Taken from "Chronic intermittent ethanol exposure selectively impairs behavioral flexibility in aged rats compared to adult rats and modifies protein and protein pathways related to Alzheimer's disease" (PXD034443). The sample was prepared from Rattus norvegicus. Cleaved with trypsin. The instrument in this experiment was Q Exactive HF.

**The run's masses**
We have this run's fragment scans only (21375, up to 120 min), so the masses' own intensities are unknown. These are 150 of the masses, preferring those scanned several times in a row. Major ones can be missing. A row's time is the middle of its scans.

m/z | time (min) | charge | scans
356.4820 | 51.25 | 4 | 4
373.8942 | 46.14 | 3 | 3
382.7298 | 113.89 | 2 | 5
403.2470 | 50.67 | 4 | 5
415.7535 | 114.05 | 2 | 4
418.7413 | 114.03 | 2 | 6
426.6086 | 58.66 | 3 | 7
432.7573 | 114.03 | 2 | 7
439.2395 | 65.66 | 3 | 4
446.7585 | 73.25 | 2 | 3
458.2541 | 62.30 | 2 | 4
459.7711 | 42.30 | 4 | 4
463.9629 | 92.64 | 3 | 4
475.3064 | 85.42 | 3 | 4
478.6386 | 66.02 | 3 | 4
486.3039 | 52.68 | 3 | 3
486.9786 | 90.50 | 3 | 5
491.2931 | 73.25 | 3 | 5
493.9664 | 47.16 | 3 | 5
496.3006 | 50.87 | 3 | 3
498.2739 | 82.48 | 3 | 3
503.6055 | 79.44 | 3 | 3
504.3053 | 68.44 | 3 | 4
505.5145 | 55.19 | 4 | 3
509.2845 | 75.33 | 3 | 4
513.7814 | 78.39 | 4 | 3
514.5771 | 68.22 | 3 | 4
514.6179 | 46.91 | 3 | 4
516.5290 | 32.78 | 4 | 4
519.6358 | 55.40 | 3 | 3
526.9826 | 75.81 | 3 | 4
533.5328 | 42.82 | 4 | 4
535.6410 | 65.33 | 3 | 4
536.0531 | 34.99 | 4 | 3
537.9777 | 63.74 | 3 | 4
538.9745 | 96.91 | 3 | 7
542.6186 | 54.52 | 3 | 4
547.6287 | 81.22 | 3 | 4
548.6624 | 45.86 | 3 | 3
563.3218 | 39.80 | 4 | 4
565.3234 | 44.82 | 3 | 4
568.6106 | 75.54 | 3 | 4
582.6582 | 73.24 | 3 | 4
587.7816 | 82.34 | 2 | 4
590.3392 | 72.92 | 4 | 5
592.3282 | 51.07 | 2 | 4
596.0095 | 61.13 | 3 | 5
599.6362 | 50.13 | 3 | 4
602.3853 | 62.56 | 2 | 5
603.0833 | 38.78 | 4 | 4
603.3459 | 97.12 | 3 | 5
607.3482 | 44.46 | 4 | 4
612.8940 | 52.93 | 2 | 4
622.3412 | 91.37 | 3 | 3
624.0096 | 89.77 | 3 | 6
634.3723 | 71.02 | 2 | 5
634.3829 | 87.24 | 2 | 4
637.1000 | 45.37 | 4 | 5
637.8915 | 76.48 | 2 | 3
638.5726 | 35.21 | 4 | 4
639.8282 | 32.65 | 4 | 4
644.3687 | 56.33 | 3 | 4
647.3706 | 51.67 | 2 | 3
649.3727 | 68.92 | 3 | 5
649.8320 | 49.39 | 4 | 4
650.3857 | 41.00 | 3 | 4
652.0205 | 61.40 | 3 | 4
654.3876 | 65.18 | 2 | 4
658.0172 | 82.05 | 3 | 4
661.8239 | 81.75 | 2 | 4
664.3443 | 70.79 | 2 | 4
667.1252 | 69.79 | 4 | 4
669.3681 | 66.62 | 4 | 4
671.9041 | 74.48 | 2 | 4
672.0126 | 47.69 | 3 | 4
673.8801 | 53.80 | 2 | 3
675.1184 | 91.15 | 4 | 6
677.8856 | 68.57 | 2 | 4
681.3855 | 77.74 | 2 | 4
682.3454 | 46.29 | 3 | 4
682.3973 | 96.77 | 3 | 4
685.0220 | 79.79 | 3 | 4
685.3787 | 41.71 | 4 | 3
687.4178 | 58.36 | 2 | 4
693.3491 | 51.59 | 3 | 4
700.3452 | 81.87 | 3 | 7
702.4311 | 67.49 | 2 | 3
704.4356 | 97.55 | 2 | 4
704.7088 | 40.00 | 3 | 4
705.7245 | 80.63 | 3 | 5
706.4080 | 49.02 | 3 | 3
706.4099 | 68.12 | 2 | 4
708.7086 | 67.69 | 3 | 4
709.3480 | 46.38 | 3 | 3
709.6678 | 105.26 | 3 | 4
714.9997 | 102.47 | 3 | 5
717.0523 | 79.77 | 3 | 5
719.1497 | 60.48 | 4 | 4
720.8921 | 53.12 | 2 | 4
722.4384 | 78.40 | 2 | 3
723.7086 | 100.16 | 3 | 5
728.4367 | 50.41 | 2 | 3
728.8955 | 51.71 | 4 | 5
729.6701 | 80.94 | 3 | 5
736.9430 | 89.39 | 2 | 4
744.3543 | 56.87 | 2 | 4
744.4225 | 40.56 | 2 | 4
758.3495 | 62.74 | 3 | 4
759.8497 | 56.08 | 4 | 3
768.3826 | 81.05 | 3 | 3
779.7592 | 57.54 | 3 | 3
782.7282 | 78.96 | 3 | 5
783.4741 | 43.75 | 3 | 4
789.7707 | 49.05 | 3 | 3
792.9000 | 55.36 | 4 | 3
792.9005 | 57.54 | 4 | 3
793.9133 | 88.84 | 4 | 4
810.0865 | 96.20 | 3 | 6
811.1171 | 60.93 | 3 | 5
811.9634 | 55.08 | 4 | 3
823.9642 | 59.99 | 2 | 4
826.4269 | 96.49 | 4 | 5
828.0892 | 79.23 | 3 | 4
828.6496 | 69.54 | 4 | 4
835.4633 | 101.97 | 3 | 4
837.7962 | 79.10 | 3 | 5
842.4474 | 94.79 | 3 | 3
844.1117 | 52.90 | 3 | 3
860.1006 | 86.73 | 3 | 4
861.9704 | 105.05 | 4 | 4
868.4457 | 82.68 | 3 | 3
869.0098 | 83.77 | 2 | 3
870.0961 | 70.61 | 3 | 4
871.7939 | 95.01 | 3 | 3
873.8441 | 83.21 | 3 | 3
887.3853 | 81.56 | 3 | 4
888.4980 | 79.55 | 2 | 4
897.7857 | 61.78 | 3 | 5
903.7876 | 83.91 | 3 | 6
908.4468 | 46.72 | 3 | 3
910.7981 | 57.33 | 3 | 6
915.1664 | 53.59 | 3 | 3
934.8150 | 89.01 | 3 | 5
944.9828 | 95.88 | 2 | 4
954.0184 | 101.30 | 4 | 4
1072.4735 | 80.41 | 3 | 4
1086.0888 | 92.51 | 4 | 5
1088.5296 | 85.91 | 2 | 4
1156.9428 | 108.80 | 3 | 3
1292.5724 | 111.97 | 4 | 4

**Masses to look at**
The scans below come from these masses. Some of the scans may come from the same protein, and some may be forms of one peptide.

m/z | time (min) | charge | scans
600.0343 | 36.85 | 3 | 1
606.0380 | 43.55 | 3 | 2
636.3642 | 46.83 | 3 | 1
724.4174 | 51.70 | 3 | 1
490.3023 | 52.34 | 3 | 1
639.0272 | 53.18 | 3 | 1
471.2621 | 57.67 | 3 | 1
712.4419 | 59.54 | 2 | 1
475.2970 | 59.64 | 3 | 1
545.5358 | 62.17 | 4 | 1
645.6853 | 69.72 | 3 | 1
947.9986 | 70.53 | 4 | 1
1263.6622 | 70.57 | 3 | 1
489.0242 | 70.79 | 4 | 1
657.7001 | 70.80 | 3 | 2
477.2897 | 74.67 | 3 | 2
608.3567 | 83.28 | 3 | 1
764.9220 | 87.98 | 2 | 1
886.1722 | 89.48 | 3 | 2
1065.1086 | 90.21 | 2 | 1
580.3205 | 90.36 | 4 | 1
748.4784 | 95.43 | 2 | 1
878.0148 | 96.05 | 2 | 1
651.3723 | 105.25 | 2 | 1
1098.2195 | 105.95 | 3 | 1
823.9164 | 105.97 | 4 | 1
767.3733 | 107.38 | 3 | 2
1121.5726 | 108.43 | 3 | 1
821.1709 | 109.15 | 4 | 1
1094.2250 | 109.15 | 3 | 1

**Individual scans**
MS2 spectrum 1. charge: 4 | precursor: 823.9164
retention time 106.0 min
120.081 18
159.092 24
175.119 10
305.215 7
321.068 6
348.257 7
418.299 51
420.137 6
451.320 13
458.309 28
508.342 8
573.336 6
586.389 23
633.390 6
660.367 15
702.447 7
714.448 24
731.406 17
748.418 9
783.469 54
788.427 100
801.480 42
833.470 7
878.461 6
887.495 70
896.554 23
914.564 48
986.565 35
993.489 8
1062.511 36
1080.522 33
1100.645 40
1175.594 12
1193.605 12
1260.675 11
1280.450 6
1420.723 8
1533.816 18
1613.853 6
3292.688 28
Interpretation: (+304.21)-LPAQSIWC(+57.02)C(+57.02)C(+57.02)VLDNGDIVVGASDGIIR (confidence 0.99)
Assignments: 175.119 is y1, 458.309 is y4, 573.336 is y5, 660.367 is y6, 731.406 is y7, 788.427 is y8, 887.495 is y9, 986.565 is y10, 1613.853 is y16, 418.299 is b1, 586.389 is b3, 714.448 is b4, 801.480 is b5, 914.564 is b6, 1100.645 is b7, 1260.675 is b8, 783.469 is b5-H2O, 896.554 is b6-H2O, 321.068 is internal-C(+57.02)C(+57.02), 420.137 is internal-C(+57.02)C(+57.02)V, 159.092 is imm. W, 305.215 is intact tag

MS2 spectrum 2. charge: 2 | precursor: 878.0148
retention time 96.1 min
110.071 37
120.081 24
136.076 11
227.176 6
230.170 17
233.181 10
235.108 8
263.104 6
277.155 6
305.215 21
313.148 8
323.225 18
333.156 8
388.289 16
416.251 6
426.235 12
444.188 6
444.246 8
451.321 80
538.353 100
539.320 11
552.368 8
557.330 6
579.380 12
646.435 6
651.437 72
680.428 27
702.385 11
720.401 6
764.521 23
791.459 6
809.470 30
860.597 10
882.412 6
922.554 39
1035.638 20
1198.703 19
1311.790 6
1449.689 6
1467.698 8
Interpretation: TATGLLYIIETQK(+304.21) (confidence 0.99)
Assignments: 451.321 is y1, 579.380 is y2, 680.428 is y3, 809.470 is y4, 922.554 is y5, 1035.638 is y6, 1198.703 is y7, 1311.790 is y8, 444.246 is b5, 557.330 is b6, 720.401 is b7, 791.459 is y4-H2O, 313.148 is b4-H2O, 426.235 is b5-H2O, 539.320 is b6-H2O, 702.385 is b7-H2O, 416.251 is a5, 227.176 is internal-LL, 277.155 is internal-LY, 136.076 is imm. Y, 305.215 is intact tag

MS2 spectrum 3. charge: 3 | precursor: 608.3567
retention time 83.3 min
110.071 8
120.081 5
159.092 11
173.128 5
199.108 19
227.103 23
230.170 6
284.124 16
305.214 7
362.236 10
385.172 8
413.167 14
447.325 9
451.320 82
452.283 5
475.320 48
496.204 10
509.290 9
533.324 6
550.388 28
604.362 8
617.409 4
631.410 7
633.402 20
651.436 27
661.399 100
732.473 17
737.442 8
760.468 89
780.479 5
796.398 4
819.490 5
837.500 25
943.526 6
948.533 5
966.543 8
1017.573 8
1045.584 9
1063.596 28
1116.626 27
Interpretation: (+304.21)-GIWVPEGETVK(+304.21) (confidence 0.99)
Assignments: 451.320 is y1, 550.388 is y2, 651.436 is y3, 780.479 is y4, 837.500 is y5, 966.543 is y6, 1063.596 is y7, 362.236 is b1, 475.320 is b2, 661.399 is b3, 760.468 is b4, 819.490 is y5-H2O, 948.533 is y6-H2O, 1045.584 is y7-H2O, 447.325 is a2, 633.402 is a3, 732.473 is a4, 199.108 is internal-PE-CO, 227.103 is internal-PE, 284.124 is internal-PEG, 413.167 is internal-PEGE, 159.092 is imm. W, 305.214 is intact tag

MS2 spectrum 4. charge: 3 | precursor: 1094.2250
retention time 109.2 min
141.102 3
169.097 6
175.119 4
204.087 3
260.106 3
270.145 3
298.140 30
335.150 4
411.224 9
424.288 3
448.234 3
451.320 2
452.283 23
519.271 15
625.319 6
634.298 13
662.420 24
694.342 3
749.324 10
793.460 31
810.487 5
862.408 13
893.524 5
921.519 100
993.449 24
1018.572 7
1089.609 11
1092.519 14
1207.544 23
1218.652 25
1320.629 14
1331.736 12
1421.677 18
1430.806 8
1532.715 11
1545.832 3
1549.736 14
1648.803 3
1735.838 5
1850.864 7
Interpretation: (+304.21)-FPLMQPAELVDSVQTLDVMLDDALC(+57.02)R (confidence 0.99)
Assignments: 175.119 is y1, 335.150 is y2, 448.234 is y3, 519.271 is y4, 634.298 is y5, 749.324 is y6, 862.408 is y7, 993.449 is y8, 1092.519 is y9, 1207.544 is y10, 1320.629 is y11, 1421.677 is y12, 1549.736 is y13, 1648.803 is y14, 1735.838 is y15, 1850.864 is y16, 452.283 is b1, 662.420 is b3, 793.460 is b4, 921.519 is b5, 1018.572 is b6, 1089.609 is b7, 1218.652 is b8, 1331.736 is b9, 1430.806 is b10, 1545.832 is b11, 1532.715 is y13-NH3, 424.288 is a1, 893.524 is a5, 141.102 is internal-PA-CO, 169.097 is internal-PA, 260.106 is internal-MQ, 298.140 is internal-PAE, 411.224 is internal-PAEL, 625.319 is internal-PAELVD

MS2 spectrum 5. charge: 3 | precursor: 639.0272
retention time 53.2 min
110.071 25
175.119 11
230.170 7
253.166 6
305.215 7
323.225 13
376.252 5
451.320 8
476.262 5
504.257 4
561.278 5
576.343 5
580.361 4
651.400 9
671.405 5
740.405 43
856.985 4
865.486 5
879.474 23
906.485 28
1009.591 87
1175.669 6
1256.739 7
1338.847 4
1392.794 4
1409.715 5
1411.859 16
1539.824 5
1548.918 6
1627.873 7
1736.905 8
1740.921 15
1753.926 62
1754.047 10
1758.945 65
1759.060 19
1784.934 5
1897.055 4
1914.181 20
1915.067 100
Interpretation: (+304.21)-ALGTSGN(+0.98)LRPGPSGGLR (confidence 0.65)
Assignments: 175.119 is y1, 740.405 is y8, 1009.591 is y10, 1539.824 is y16, 376.252 is b1, 906.485 is b7, 1175.669 is b9, 1627.873 is b15, 879.474 is y9-NH3, 1409.715 is y15-NH3, 1915.067 is precursor, 305.215 is intact tag

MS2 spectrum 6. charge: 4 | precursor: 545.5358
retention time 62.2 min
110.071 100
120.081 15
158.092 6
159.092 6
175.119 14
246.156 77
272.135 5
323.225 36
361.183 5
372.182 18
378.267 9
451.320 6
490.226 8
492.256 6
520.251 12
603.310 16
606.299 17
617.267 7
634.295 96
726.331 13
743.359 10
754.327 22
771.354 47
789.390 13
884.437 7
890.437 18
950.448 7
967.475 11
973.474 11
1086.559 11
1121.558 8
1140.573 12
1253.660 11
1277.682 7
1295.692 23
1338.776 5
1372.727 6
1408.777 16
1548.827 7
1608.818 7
Interpretation: (+304.21)-RDTFNHLTTWLEDAR (confidence 0.99)
Assignments: 175.119 is y1, 246.156 is y2, 361.183 is y3, 490.226 is y4, 603.310 is y5, 789.390 is y6, 890.437 is y7, 158.092 is y1-NH3, 973.474 is y8-H2O, 1086.559 is y9-H2O, 743.359 is y12-NH3^2, 1372.727 is b9-H2O, 110.071 is imm. H, 120.081 is imm. F, 159.092 is imm. W

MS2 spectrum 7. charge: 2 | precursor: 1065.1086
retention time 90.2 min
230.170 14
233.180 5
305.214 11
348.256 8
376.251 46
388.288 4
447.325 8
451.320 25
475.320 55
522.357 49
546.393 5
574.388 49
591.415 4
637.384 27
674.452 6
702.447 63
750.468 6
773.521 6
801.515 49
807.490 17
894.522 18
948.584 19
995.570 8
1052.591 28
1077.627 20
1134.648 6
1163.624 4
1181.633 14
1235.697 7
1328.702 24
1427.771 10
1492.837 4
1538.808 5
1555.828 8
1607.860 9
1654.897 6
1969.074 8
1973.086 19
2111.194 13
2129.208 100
Interpretation: (+304.21)-AVVQVFEGTSGIDAK(+304.21) (confidence 0.99)
Assignments: 451.320 is y1, 522.357 is y2, 637.384 is y3, 750.468 is y4, 807.490 is y5, 894.522 is y6, 995.570 is y7, 1052.591 is y8, 1181.633 is y9, 1328.702 is y10, 1427.771 is y11, 1555.828 is y12, 1654.897 is y13, 376.251 is b1, 475.320 is b2, 574.388 is b3, 702.447 is b4, 801.515 is b5, 948.584 is b6, 1077.627 is b7, 1134.648 is b8, 1235.697 is b9, 1492.837 is b12, 1607.860 is b13, 1163.624 is y9-H2O, 1538.808 is y12-NH3, 348.256 is a1, 447.325 is a2, 546.393 is a3, 674.452 is a4, 773.521 is a5, 2129.208 is precursor, 305.214 is intact tag

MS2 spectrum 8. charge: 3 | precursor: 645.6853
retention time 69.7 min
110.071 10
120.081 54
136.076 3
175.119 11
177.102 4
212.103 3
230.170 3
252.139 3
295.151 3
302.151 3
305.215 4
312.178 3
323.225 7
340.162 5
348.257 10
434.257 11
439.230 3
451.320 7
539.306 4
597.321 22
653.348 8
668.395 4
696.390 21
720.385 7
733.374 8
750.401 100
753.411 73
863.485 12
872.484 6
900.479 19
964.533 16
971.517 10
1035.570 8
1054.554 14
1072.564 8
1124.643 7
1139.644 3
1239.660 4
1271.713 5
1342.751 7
Interpretation: (+304.21)-EYVGFATLPNQVHR (confidence 0.99)
Assignments: 175.119 is y1, 312.178 is y2, 539.306 is y4, 653.348 is y5, 750.401 is y6, 863.485 is y7, 964.533 is y8, 1035.570 is y9, 1239.660 is y11, 434.257 is b1, 597.321 is b2, 696.390 is b3, 753.411 is b4, 900.479 is b5, 971.517 is b6, 1072.564 is b7, 295.151 is y2-NH3, 733.374 is y6-NH3, 1054.554 is b7-H2O, 668.395 is a3, 872.484 is a5, 212.103 is internal-PN, 340.162 is internal-PNQ, 439.230 is internal-PNQV, 110.071 is imm. H, 120.081 is imm. F, 136.076 is imm. Y, 305.215 is intact tag

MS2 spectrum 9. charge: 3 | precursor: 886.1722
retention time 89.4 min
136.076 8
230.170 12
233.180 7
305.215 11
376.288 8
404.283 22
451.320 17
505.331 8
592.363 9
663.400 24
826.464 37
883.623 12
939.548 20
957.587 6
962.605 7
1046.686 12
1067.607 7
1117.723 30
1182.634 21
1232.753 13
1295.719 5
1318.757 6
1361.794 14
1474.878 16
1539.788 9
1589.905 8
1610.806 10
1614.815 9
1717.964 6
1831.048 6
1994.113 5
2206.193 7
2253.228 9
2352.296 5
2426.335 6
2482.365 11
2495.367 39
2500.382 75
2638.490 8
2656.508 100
Interpretation: (+304.21)-VTSAYLQDIEDAYK(+304.21)K(+304.21) (confidence 0.99)
Assignments: 451.320 is y1, 883.623 is y2, 1046.686 is y3, 1117.723 is y4, 1232.753 is y5, 1361.794 is y6, 1474.878 is y7, 1589.905 is y8, 1717.964 is y9, 1831.048 is y10, 1994.113 is y11, 2253.228 is y14, 404.283 is b1, 505.331 is b2, 592.363 is b3, 663.400 is b4, 826.464 is b5, 939.548 is b6, 1067.607 is b7, 1182.634 is b8, 1295.719 is b9, 1539.788 is b11, 2206.193 is b14, 376.288 is a1, 2656.508 is precursor, 136.076 is imm. Y, 305.215 is intact tag

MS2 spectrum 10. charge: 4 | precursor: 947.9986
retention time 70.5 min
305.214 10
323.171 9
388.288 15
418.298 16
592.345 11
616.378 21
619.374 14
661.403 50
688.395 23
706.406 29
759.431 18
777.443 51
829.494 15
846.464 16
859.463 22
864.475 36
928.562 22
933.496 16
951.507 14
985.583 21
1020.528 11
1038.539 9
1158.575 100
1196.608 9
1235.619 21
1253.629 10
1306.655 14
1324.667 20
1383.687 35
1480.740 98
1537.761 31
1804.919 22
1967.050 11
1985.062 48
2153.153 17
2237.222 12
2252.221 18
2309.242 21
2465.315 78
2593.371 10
Interpretation: (+304.21)-ISNSASSSGTGAPMK(+304.21)PAVGPPQPSDQDTLVQR (confidence 0.99)
Assignments: 616.378 is y5, 859.463 is y7, 1158.575 is y10, 1383.687 is y12, 1480.740 is y13, 1537.761 is y14, 1804.919 is y17, 2237.222 is y18, 2465.315 is y20, 2593.371 is y22, 418.298 is b1, 619.374 is b3, 706.406 is b4, 777.443 is b5, 864.475 is b6, 951.507 is b7, 1038.539 is b8, 1196.608 is b10, 1253.629 is b11, 1324.667 is b12, 1985.062 is b15, 2153.153 is b17, 2252.221 is b18, 2309.242 is b19, 688.395 is b4-H2O, 759.431 is b5-H2O, 846.464 is b6-H2O, 933.496 is b7-H2O, 1020.528 is b8-H2O, 1235.619 is b11-H2O, 1306.655 is b12-H2O, 1967.050 is b15-H2O, 323.171 is internal-PPQ, 661.403 is internal-PMK(+304.21), 829.494 is internal-PMK(+304.21)PA, 928.562 is internal-PMK(+304.21)PAV, 305.214 is intact tag

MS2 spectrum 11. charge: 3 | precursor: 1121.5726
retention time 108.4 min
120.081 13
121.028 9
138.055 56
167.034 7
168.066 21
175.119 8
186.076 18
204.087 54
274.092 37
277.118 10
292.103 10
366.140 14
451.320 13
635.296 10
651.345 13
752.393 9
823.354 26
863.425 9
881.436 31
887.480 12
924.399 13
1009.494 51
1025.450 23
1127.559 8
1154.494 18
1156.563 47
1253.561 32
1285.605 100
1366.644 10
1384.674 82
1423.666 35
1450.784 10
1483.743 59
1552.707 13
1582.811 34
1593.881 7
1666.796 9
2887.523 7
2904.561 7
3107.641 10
Interpretation: (+304.21)-SMQTEQFEVVVILEGIVETTGMTC(+57.02)QAR isolated at M+2 (confidence 0.99)
Assignments: 175.119 is y1, 635.296 is y5, 823.354 is y7, 924.399 is y8, 1025.450 is y9, 1154.494 is y10, 1253.561 is y11, 1366.644 is y12, 1423.666 is y13, 1552.707 is y14, 651.345 is b3, 752.393 is b4, 881.436 is b5, 1009.494 is b6, 1156.563 is b7, 1285.605 is b8, 1384.674 is b9, 1483.743 is b10, 1582.811 is b11, 863.425 is b5-H2O, 277.118 is internal-FE, 120.081 is imm. F

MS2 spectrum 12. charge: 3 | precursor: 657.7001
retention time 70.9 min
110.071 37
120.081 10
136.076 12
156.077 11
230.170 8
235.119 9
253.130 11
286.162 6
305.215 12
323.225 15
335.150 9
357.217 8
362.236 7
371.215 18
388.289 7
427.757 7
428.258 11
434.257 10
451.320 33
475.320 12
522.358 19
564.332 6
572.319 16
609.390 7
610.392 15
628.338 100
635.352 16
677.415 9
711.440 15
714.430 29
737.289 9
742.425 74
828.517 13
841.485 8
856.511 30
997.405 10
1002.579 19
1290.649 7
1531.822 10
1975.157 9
Interpretation: (+304.21)-EHGLIFMETSAK(+304.21) (confidence 0.99)
Assignments: 451.320 is y1, 522.358 is y2, 609.390 is y3, 434.257 is b1, 286.162 is b2^2, 628.338 is b3, 371.215 is b4^2, 427.757 is b5^2, 110.071 is imm. H, 120.081 is imm. F, 305.215 is intact tag

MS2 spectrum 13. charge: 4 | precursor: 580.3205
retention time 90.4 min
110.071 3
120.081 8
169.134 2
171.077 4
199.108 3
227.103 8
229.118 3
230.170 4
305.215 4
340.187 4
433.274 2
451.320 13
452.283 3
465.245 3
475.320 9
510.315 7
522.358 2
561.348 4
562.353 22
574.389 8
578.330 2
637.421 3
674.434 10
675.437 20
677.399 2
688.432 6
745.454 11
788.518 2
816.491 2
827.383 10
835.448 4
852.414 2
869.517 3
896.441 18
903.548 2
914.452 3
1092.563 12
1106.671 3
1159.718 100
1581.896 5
Interpretation: (+304.21)-GIVNGAAPELPVPT(-18.01)GGPMAGAR (confidence 0.25)
Assignments: 896.441 is y10, 1092.563 is y12, 475.320 is b2, 574.389 is b3, 688.432 is b4, 745.454 is b5, 816.491 is b6, 869.517 is b7-H2O, 340.187 is internal-PEL, 305.215 is intact tag

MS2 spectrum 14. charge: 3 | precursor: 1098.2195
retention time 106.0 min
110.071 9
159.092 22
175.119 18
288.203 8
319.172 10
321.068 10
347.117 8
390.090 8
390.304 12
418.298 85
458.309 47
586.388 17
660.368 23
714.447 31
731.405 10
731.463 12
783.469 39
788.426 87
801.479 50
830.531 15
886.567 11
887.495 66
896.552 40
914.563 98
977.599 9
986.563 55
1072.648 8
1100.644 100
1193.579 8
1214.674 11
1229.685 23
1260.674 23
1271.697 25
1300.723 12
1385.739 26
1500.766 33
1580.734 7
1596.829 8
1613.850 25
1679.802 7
The same neutral mass as scan 1, in a different charge state and at about the same time. Shared peaks include scan 1's y1, y4, y6, y7, y8, y9, y10 and y16.
Interpretation: (+304.21)-LPAQSIWC(+57.02)C(+57.02)C(+57.02)VLDNGDIVVGASDGIIR (confidence 0.99)
Assignments: 175.119 is y1, 288.203 is y2, 458.309 is y4, 660.368 is y6, 731.405 is y7, 788.426 is y8, 887.495 is y9, 986.563 is y10, 1214.674 is y12, 1271.697 is y13, 1385.739 is y14, 1500.766 is y15, 1613.850 is y16, 418.298 is b1, 586.388 is b3, 714.447 is b4, 801.479 is b5, 914.563 is b6, 1100.644 is b7, 1260.674 is b8, 1580.734 is b10, 1679.802 is b11, 1596.829 is y16-NH3, 783.469 is b5-H2O, 896.552 is b6-H2O, 390.304 is a1, 886.567 is a6, 1072.648 is a7, 321.068 is internal-C(+57.02)C(+57.02), 347.117 is internal-WC(+57.02), 159.092 is imm. W

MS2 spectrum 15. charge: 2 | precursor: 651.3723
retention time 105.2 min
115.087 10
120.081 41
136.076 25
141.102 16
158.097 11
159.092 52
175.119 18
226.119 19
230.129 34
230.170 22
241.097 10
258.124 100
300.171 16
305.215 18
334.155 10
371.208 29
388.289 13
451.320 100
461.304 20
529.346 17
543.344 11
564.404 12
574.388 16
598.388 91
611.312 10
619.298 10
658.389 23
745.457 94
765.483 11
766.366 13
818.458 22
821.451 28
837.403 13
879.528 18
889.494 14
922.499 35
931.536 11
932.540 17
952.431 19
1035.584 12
Interpretation: WALWFFK(+304.21) (confidence 0.98)
Assignments: 451.320 is y1, 598.388 is y2, 745.457 is y3, 931.536 is y4, 258.124 is b2, 371.208 is b3, 230.129 is a2, 300.171 is internal-LW, 334.155 is internal-WF, 120.081 is imm. F, 159.092 is imm. W, 305.215 is intact tag

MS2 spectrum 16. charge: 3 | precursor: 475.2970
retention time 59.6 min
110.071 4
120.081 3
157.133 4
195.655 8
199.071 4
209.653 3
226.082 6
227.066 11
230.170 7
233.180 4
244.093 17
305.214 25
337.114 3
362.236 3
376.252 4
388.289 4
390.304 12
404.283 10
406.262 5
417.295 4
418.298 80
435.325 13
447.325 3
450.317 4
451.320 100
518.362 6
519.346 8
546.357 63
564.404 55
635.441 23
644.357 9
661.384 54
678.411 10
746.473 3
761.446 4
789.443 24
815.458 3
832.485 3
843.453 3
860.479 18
Interpretation: (+304.21)-LQDQALK(+304.21) (confidence 0.99)
Assignments: 451.320 is y1, 564.404 is y2, 635.441 is y3, 418.298 is b1, 546.357 is b2, 661.384 is b3, 789.443 is b4, 860.479 is b5, 746.473 is y4-NH3, 644.357 is b3-NH3, 843.453 is b5-NH3, 390.304 is a1, 518.362 is a2, 761.446 is a4, 832.485 is a5, 244.093 is internal-QD, 305.214 is intact tag

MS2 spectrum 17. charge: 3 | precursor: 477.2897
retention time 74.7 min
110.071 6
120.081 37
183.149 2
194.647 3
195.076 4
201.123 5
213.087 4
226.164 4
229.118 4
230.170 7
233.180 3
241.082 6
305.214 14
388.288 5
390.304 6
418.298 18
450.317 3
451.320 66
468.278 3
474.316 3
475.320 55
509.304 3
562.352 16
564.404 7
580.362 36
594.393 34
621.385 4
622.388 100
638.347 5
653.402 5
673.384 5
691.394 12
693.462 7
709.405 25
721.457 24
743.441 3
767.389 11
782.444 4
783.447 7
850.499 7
Interpretation: (+304.21)-IGFVEEK(+304.21) (confidence 0.99)
Assignments: 451.320 is y1, 226.164 is y1^2, 580.362 is y2, 709.405 is y3, 418.298 is b1, 475.320 is b2, 622.388 is b3, 721.457 is b4, 850.499 is b5, 562.352 is y2-H2O, 691.394 is y3-H2O, 390.304 is a1, 594.393 is a3, 693.462 is a4, 201.123 is internal-VE-CO, 229.118 is internal-VE, 120.081 is imm. F, 305.214 is intact tag

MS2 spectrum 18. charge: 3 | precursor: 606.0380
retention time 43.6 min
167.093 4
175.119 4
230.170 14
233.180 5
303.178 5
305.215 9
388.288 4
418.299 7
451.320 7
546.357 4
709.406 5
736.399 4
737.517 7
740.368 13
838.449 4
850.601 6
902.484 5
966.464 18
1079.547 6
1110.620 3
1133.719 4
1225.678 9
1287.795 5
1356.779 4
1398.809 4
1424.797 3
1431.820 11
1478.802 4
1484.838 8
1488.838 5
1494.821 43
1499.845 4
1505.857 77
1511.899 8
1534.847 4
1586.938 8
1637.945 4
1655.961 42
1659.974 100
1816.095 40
Interpretation: (+304.21)-LQK(+304.21)EEEK(+304.21) (confidence 0.90)
Assignments: 451.320 is y1, 709.406 is y3, 838.449 is y4, 1398.809 is y6, 418.299 is b1, 546.357 is b2, 1816.095 is precursor, 305.215 is intact tag
Another precursor seems to contribute: (+304.21)-K(+304.21)LPEGPGPEQR (3+), giving 175.119 is y1, 303.178 is y2, 740.368 is y7, 850.601 is b2, 966.464 is y9, 1079.547 is y10, 1133.719 is b5, 1287.795 is b7

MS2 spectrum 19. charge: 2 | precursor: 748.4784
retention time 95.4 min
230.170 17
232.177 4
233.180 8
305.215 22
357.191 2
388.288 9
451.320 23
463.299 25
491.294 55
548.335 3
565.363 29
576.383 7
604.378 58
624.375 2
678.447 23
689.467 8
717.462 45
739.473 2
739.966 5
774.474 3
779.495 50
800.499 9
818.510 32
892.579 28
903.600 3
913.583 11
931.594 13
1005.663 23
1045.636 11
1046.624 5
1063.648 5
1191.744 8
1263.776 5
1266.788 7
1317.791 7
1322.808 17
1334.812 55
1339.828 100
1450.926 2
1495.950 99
Interpretation: (+304.21)-WLITLNK(+304.21) (confidence 0.99)
Assignments: 451.320 is y1, 565.363 is y2, 678.447 is y3, 779.495 is y4, 892.579 is y5, 1005.663 is y6, 491.294 is b1, 604.378 is b2, 717.462 is b3, 818.510 is b4, 931.594 is b5, 1045.636 is b6, 548.335 is y2-NH3, 800.499 is b4-H2O, 913.583 is b5-H2O, 463.299 is a1, 576.383 is a2, 689.467 is a3, 903.600 is a5, 739.473 is precursor-H2O^2, 739.966 is precursor-NH3^2, 1495.950 is precursor, 305.215 is intact tag

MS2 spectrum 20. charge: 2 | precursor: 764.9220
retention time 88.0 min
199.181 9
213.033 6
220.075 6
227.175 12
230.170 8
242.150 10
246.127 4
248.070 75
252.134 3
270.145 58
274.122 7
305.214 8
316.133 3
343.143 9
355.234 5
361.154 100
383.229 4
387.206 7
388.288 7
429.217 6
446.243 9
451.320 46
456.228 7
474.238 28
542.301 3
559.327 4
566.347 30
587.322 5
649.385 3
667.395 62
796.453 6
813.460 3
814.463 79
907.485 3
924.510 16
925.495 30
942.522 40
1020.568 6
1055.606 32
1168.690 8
Interpretation: SC(+57.02)LLLQFTDK(+304.21) (confidence 0.99)
Assignments: 451.320 is y1, 566.347 is y2, 667.395 is y3, 814.463 is y4, 942.522 is y5, 1055.606 is y6, 1168.690 is y7, 248.070 is b2, 361.154 is b3, 474.238 is b4, 587.322 is b5, 649.385 is y3-H2O, 796.453 is y4-H2O, 924.510 is y5-H2O, 925.495 is y5-NH3, 343.143 is b3-H2O, 456.228 is b4-H2O, 220.075 is a2, 446.243 is a4, 559.327 is a5, 199.181 is internal-LL-CO, 227.175 is internal-LL, 242.150 is internal-LQ, 246.127 is internal-C(+57.02)L-CO, 274.122 is internal-C(+57.02)L, 355.234 is internal-LLQ, 387.206 is internal-C(+57.02)LL, 305.214 is intact tag

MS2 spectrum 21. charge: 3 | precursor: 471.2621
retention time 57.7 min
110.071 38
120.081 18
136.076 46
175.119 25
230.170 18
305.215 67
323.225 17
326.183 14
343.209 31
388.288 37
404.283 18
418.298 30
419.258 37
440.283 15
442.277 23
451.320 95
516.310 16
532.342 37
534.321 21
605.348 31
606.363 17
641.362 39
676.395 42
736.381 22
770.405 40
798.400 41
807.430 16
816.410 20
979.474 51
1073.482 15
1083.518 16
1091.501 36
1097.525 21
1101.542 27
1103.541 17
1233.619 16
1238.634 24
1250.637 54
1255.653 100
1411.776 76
Interpretation: (+304.21)-AASAAMYVPAR (confidence 0.99)
Assignments: 175.119 is y1, 343.209 is y3, 442.277 is y4, 736.381 is y6, 534.321 is b3, 676.395 is b5, 807.430 is b6, 326.183 is y3-NH3, 516.310 is b3-H2O, 1411.776 is precursor, 136.076 is imm. Y, 305.215 is intact tag

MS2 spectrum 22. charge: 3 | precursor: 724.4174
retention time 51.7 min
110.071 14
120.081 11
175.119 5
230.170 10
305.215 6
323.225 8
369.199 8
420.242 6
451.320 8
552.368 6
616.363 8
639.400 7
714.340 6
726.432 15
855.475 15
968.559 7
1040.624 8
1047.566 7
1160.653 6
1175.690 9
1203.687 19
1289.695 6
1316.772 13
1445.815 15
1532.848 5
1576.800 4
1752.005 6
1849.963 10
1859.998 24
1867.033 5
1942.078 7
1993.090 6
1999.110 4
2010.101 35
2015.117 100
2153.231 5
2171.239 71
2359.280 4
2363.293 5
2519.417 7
Interpretation: (+304.21)-DK(+304.21)STYIESSTK(+304.21) (confidence 0.99)
Assignments: 451.320 is y1, 552.368 is y2, 639.400 is y3, 726.432 is y4, 855.475 is y5, 968.559 is y6, 1752.005 is y10, 420.242 is b1, 1040.624 is b4, 1203.687 is b5, 1316.772 is b6, 1445.815 is b7, 1532.848 is b8, 1175.690 is a5, 2171.239 is precursor, 305.215 is intact tag

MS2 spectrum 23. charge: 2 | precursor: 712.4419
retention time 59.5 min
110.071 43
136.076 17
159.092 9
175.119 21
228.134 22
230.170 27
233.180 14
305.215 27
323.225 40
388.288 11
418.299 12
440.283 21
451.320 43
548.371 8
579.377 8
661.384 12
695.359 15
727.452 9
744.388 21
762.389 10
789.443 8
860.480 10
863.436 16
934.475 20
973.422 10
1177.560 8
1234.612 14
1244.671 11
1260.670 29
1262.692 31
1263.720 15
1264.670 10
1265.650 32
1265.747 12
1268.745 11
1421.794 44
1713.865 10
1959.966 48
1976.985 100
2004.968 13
The same neutral mass as scan 16, at another charge and at about the same time. Recurring here: that scan's b1, b3, b4, b5 and y1.
Interpretation: (+304.21)-LQDQALK(+304.21) (confidence 0.85)
Assignments: 451.320 is y1, 418.299 is b1, 661.384 is b3, 789.443 is b4, 860.480 is b5, 305.215 is intact tag

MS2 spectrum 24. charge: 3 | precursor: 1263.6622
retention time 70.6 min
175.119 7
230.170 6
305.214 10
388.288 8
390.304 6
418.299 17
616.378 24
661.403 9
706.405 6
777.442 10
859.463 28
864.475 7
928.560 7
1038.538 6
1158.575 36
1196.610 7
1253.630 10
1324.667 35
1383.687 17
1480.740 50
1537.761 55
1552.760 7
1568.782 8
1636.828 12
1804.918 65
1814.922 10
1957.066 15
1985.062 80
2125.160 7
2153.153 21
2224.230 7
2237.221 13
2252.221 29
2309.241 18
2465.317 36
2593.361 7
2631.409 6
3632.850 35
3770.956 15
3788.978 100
Same neutral mass as scan 10, in a different charge state and at about the same time. Recurring here: scan 10's y10, y12, y13, y14, y17, y18, y20 and y22.
Interpretation: (+304.21)-ISNSASSSGTGAPMK(+304.21)PAVGPPQPSDQDTLVQR (confidence 0.99)
Assignments: 175.119 is y1, 616.378 is y5, 859.463 is y7, 1158.575 is y10, 1383.687 is y12, 1480.740 is y13, 1537.761 is y14, 1636.828 is y15, 1804.918 is y17, 2237.221 is y18, 2465.317 is y20, 2593.361 is y22, 418.299 is b1, 706.405 is b4, 777.442 is b5, 864.475 is b6, 1038.538 is b8, 1196.610 is b10, 1253.630 is b11, 1324.667 is b12, 1552.760 is b14, 1985.062 is b15, 2153.153 is b17, 2252.221 is b18, 2309.241 is b19, 2631.409 is b22, 390.304 is a1, 1957.066 is a15, 2125.160 is a17, 2224.230 is a18, 3788.978 is precursor, 661.403 is internal-PMK(+304.21), 928.560 is internal-PMK(+304.21)PAV, 305.214 is intact tag

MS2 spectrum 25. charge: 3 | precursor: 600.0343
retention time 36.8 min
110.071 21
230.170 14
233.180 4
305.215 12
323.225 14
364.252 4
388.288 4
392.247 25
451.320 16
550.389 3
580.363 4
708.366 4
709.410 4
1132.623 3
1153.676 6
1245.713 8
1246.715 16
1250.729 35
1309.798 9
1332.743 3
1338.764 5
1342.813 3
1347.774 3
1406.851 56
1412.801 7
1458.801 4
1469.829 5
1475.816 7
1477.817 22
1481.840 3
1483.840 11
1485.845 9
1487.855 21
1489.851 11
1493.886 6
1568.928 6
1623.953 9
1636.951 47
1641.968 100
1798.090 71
Interpretation: (+304.21)-SPPAK(+304.21)EEK(+304.21) (confidence 0.99)
Assignments: 451.320 is y1, 580.363 is y2, 709.410 is y3, 1309.798 is y6, 1406.851 is y7, 392.247 is b1, 1347.774 is b7, 364.252 is a1, 1798.090 is precursor, 305.215 is intact tag

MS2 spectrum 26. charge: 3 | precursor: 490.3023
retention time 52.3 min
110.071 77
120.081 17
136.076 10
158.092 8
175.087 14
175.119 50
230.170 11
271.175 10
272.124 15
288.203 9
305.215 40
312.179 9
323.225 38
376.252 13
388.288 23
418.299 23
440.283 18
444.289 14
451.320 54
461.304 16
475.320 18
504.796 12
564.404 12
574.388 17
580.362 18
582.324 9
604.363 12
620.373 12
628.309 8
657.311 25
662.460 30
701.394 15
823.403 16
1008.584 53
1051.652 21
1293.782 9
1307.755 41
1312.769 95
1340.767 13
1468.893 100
Interpretation: (+304.21)-RPPINVAIER (confidence 0.85)
Assignments: 175.119 is y1, 701.394 is y6, 1008.584 is y9, 504.796 is y9^2, 158.092 is y1-NH3, 271.175 is b2-NH3^2, 1468.893 is precursor, 305.215 is intact tag

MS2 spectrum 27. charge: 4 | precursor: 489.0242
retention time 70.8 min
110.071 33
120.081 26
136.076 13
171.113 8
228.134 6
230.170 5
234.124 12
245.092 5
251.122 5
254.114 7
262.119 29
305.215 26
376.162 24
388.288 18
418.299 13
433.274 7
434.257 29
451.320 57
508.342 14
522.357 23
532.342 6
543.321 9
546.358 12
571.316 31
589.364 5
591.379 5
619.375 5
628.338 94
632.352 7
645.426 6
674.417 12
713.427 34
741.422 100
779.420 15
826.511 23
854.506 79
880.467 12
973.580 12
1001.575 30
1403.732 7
Relative to scan 12, the neutral mass is about 18.01 Da lighter. Recurring here: scan 12's b1, b3, y1 and y2. Shifted by that mass: scan 12's y3 to 591.379.
Interpretation: (+304.21)-EHGLIFMETS(-18.01)AK(+304.21) (confidence 0.65); (+304.21)-EHGLIFMET(-18.01)SAK(+304.21) (confidence 0.20)
These differ only in where the modification sits.
Assignments (best match): 451.320 is y1, 522.357 is y2, 591.379 is y3, 434.257 is b1, 571.316 is b2, 628.338 is b3, 741.422 is b4, 854.506 is b5, 1001.575 is b6, 674.417 is y4-H2O, 543.321 is a2, 713.427 is a4, 826.511 is a5, 973.580 is a6, 171.113 is internal-GL, 110.071 is imm. H, 120.081 is imm. F, 305.215 is intact tag

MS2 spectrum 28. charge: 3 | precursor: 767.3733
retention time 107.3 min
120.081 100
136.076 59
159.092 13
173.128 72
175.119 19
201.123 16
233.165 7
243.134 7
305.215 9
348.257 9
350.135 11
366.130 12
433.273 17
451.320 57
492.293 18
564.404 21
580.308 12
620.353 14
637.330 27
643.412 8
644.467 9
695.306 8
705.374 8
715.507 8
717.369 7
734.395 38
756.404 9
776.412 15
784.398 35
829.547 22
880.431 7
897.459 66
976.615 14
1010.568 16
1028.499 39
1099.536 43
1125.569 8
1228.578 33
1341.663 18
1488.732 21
Interpretation: SIYSDFVFLEAMYNQGFIR (confidence 0.99)
Assignments: 175.119 is y1, 492.293 is y4, 620.353 is y5, 734.395 is y6, 897.459 is y7, 1028.499 is y8, 1099.536 is y9, 1228.578 is y10, 1341.663 is y11, 1488.732 is y12, 201.123 is b2, 717.369 is y6-NH3, 880.431 is y7-NH3, 695.306 is b6-H2O, 173.128 is a2, 243.134 is internal-LE, 350.135 is internal-SDF, 366.130 is internal-YSD, 120.081 is imm. F, 136.076 is imm. Y

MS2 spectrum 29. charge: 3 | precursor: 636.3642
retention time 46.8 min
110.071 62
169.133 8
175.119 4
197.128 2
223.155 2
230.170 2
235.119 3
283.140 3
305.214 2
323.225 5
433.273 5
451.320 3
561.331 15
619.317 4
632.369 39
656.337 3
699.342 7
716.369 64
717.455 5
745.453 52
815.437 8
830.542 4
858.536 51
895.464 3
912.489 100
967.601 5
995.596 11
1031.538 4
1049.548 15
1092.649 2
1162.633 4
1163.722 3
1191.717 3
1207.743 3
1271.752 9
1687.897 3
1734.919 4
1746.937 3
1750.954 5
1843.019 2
Interpretation: (+304.21)-QQALLHPVPGQTTGR (confidence 0.99)
Assignments: 175.119 is y1, 619.317 is y6, 716.369 is y7, 815.437 is y8, 912.489 is y9, 1049.548 is y10, 1162.633 is y11, 433.273 is b1, 561.331 is b2, 632.369 is b3, 745.453 is b4, 858.536 is b5, 995.596 is b6, 1092.649 is b7, 1191.717 is b8, 699.342 is y7-NH3, 895.464 is y9-NH3, 1031.538 is y10-H2O, 1271.752 is b9-NH3, 717.455 is a4, 830.542 is a5, 967.601 is a6, 1163.722 is a8, 169.133 is internal-PV-CO, 197.128 is internal-PV, 235.119 is internal-HP, 283.140 is internal-PGQ, 110.071 is imm. H, 305.214 is intact tag

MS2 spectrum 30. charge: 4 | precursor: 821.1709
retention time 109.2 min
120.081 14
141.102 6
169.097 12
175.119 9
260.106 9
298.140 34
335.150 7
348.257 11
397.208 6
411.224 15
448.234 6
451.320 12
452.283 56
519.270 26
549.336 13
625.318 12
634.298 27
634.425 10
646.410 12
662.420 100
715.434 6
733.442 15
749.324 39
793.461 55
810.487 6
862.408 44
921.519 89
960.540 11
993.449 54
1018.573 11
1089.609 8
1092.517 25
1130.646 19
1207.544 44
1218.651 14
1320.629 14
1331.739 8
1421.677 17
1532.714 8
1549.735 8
Interpretation: (+304.21)-FPLMQPAELVDSVQTLDVMLDDALC(+57.02)R isolated at M+1 (confidence 0.99)
Assignments: 175.119 is y1, 335.150 is y2, 448.234 is y3, 519.270 is y4, 634.298 is y5, 749.324 is y6, 862.408 is y7, 993.449 is y8, 1092.517 is y9, 1207.544 is y10, 1320.629 is y11, 1421.677 is y12, 1549.735 is y13, 452.283 is b1, 549.336 is b2, 662.420 is b3, 793.461 is b4, 921.519 is b5, 1018.573 is b6, 1089.609 is b7, 1218.651 is b8, 1331.739 is b9, 1532.714 is y13-NH3, 634.425 is a3, 141.102 is internal-PA-CO, 169.097 is internal-PA, 260.106 is internal-MQ, 298.140 is internal-PAE, 411.224 is internal-PAEL, 625.318 is internal-PAELVD, 120.081 is imm. F

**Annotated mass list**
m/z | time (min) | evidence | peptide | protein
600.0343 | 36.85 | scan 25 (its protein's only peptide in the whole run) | (+304.21)-SPPAK(+304.21)EEK(+304.21) | Slc18a2 (rests on one peptide)
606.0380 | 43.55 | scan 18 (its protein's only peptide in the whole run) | (+304.21)-LQK(+304.21)EEEK(+304.21) | Acbd3 (rests on one peptide)
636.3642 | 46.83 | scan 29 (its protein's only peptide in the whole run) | (+304.21)-QQALLHPVPGQTTGR | Elp5 (rests on one peptide)
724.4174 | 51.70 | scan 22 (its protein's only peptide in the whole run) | (+304.21)-DK(+304.21)STYIESSTK(+304.21) | Clptm1 (rests on one peptide)
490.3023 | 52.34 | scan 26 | (+304.21)-RPPINVAIER | Rpp30
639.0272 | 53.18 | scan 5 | (+304.21)-ALGTSGN(+0.98)LRPGPSGGLR (uncertain) | Shank1, if the peptide is right
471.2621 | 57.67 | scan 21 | (+304.21)-AASAAMYVPAR | Shank1
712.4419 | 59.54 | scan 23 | (+304.21)-LQDQALK(+304.21) | Septin4
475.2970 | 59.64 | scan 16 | (+304.21)-LQDQALK(+304.21) | Septin4
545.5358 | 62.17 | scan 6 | (+304.21)-RDTFNHLTTWLEDAR | Rab2a
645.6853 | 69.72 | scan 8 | (+304.21)-EYVGFATLPNQVHR | Septin4
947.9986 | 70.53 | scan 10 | (+304.21)-ISNSASSSGTGAPMK(+304.21)PAVGPPQPSDQDTLVQR | Pdlim5
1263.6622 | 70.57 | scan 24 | (+304.21)-ISNSASSSGTGAPMK(+304.21)PAVGPPQPSDQDTLVQR | Pdlim5
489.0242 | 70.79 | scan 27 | (+304.21)-EHGLIFMETS(-18.01)AK(+304.21) (site uncertain) | Rab2a
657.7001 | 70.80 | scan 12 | (+304.21)-EHGLIFMETSAK(+304.21) | Rab2a
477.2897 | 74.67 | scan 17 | (+304.21)-IGFVEEK(+304.21) | Pdlim5
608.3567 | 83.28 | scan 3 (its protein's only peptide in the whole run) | (+304.21)-GIWVPEGETVK(+304.21) | Erbb4 (rests on one peptide)
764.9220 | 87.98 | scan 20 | SC(+57.02)LLLQFTDK(+304.21) | Rab2a
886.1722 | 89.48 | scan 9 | (+304.21)-VTSAYLQDIEDAYK(+304.21)K(+304.21) | Ndufa10
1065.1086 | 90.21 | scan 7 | (+304.21)-AVVQVFEGTSGIDAK(+304.21) | Atp6v1b2
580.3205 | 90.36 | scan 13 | (+304.21)-GIVNGAAPELPVPT(-18.01)GGPMAGAR (only a guess) | Atp6v1b2, if the peptide is right
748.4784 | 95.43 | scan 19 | (+304.21)-WLITLNK(+304.21) | Eif4e
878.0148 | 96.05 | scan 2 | TATGLLYIIETQK(+304.21) | Vps13a
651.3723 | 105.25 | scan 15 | WALWFFK(+304.21) | Eif4e
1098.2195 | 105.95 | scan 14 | (+304.21)-LPAQSIWC(+57.02)C(+57.02)C(+57.02)VLDNGDIVVGASDGIIR | Plaa
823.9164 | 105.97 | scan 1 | (+304.21)-LPAQSIWC(+57.02)C(+57.02)C(+57.02)VLDNGDIVVGASDGIIR | Plaa
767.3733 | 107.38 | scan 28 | SIYSDFVFLEAMYNQGFIR | Ndufa10
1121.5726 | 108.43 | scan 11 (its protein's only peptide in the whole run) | (+304.21)-SMQTEQFEVVVILEGIVETTGMTC(+57.02)QAR isolated at M+2 | Kcnj3 (rests on one peptide)
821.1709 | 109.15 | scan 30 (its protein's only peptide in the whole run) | (+304.21)-FPLMQPAELVDSVQTLDVMLDDALC(+57.02)R isolated at M+1 | Klhl26 (rests on one peptide)
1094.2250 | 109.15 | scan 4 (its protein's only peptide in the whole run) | (+304.21)-FPLMQPAELVDSVQTLDVMLDDALC(+57.02)R | Klhl26 (rests on one peptide)

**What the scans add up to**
- Scans 6, 12, 20 and 27: 3 peptides of Ras-related protein Rab-2A (Rab2a, P05712). These scans cover residues 20-29, 91-105 and 140-151 of its 212 residues.
- Scans 8, 16 and 23: 2 peptides of Septin-4 (Septin4, A0A096MJN4). These scans cover residues 104-117 and 314-320 of its 459 residues.
- Scans 9 and 28: 2 peptides of NADH dehydrogenase [ubiquinone] 1 alpha subcomplex subunit 10, mitochondrial (Ndufa10, Q561S0). These scans cover residues 162-180 and 229-243 of its 355 residues.
- Scans 10, 17 and 24: 2 peptides of PDZ and LIM domain protein 5 (Pdlim5, Q62920). These scans cover residues 371-402 and 451-457 of its 591 residues.
- Scans 15 and 19: 2 peptides of Eukaryotic translation initiation factor 4E (Eif4e, P63074). These scans cover residues 43-49 and 113-119 of its 217 residues.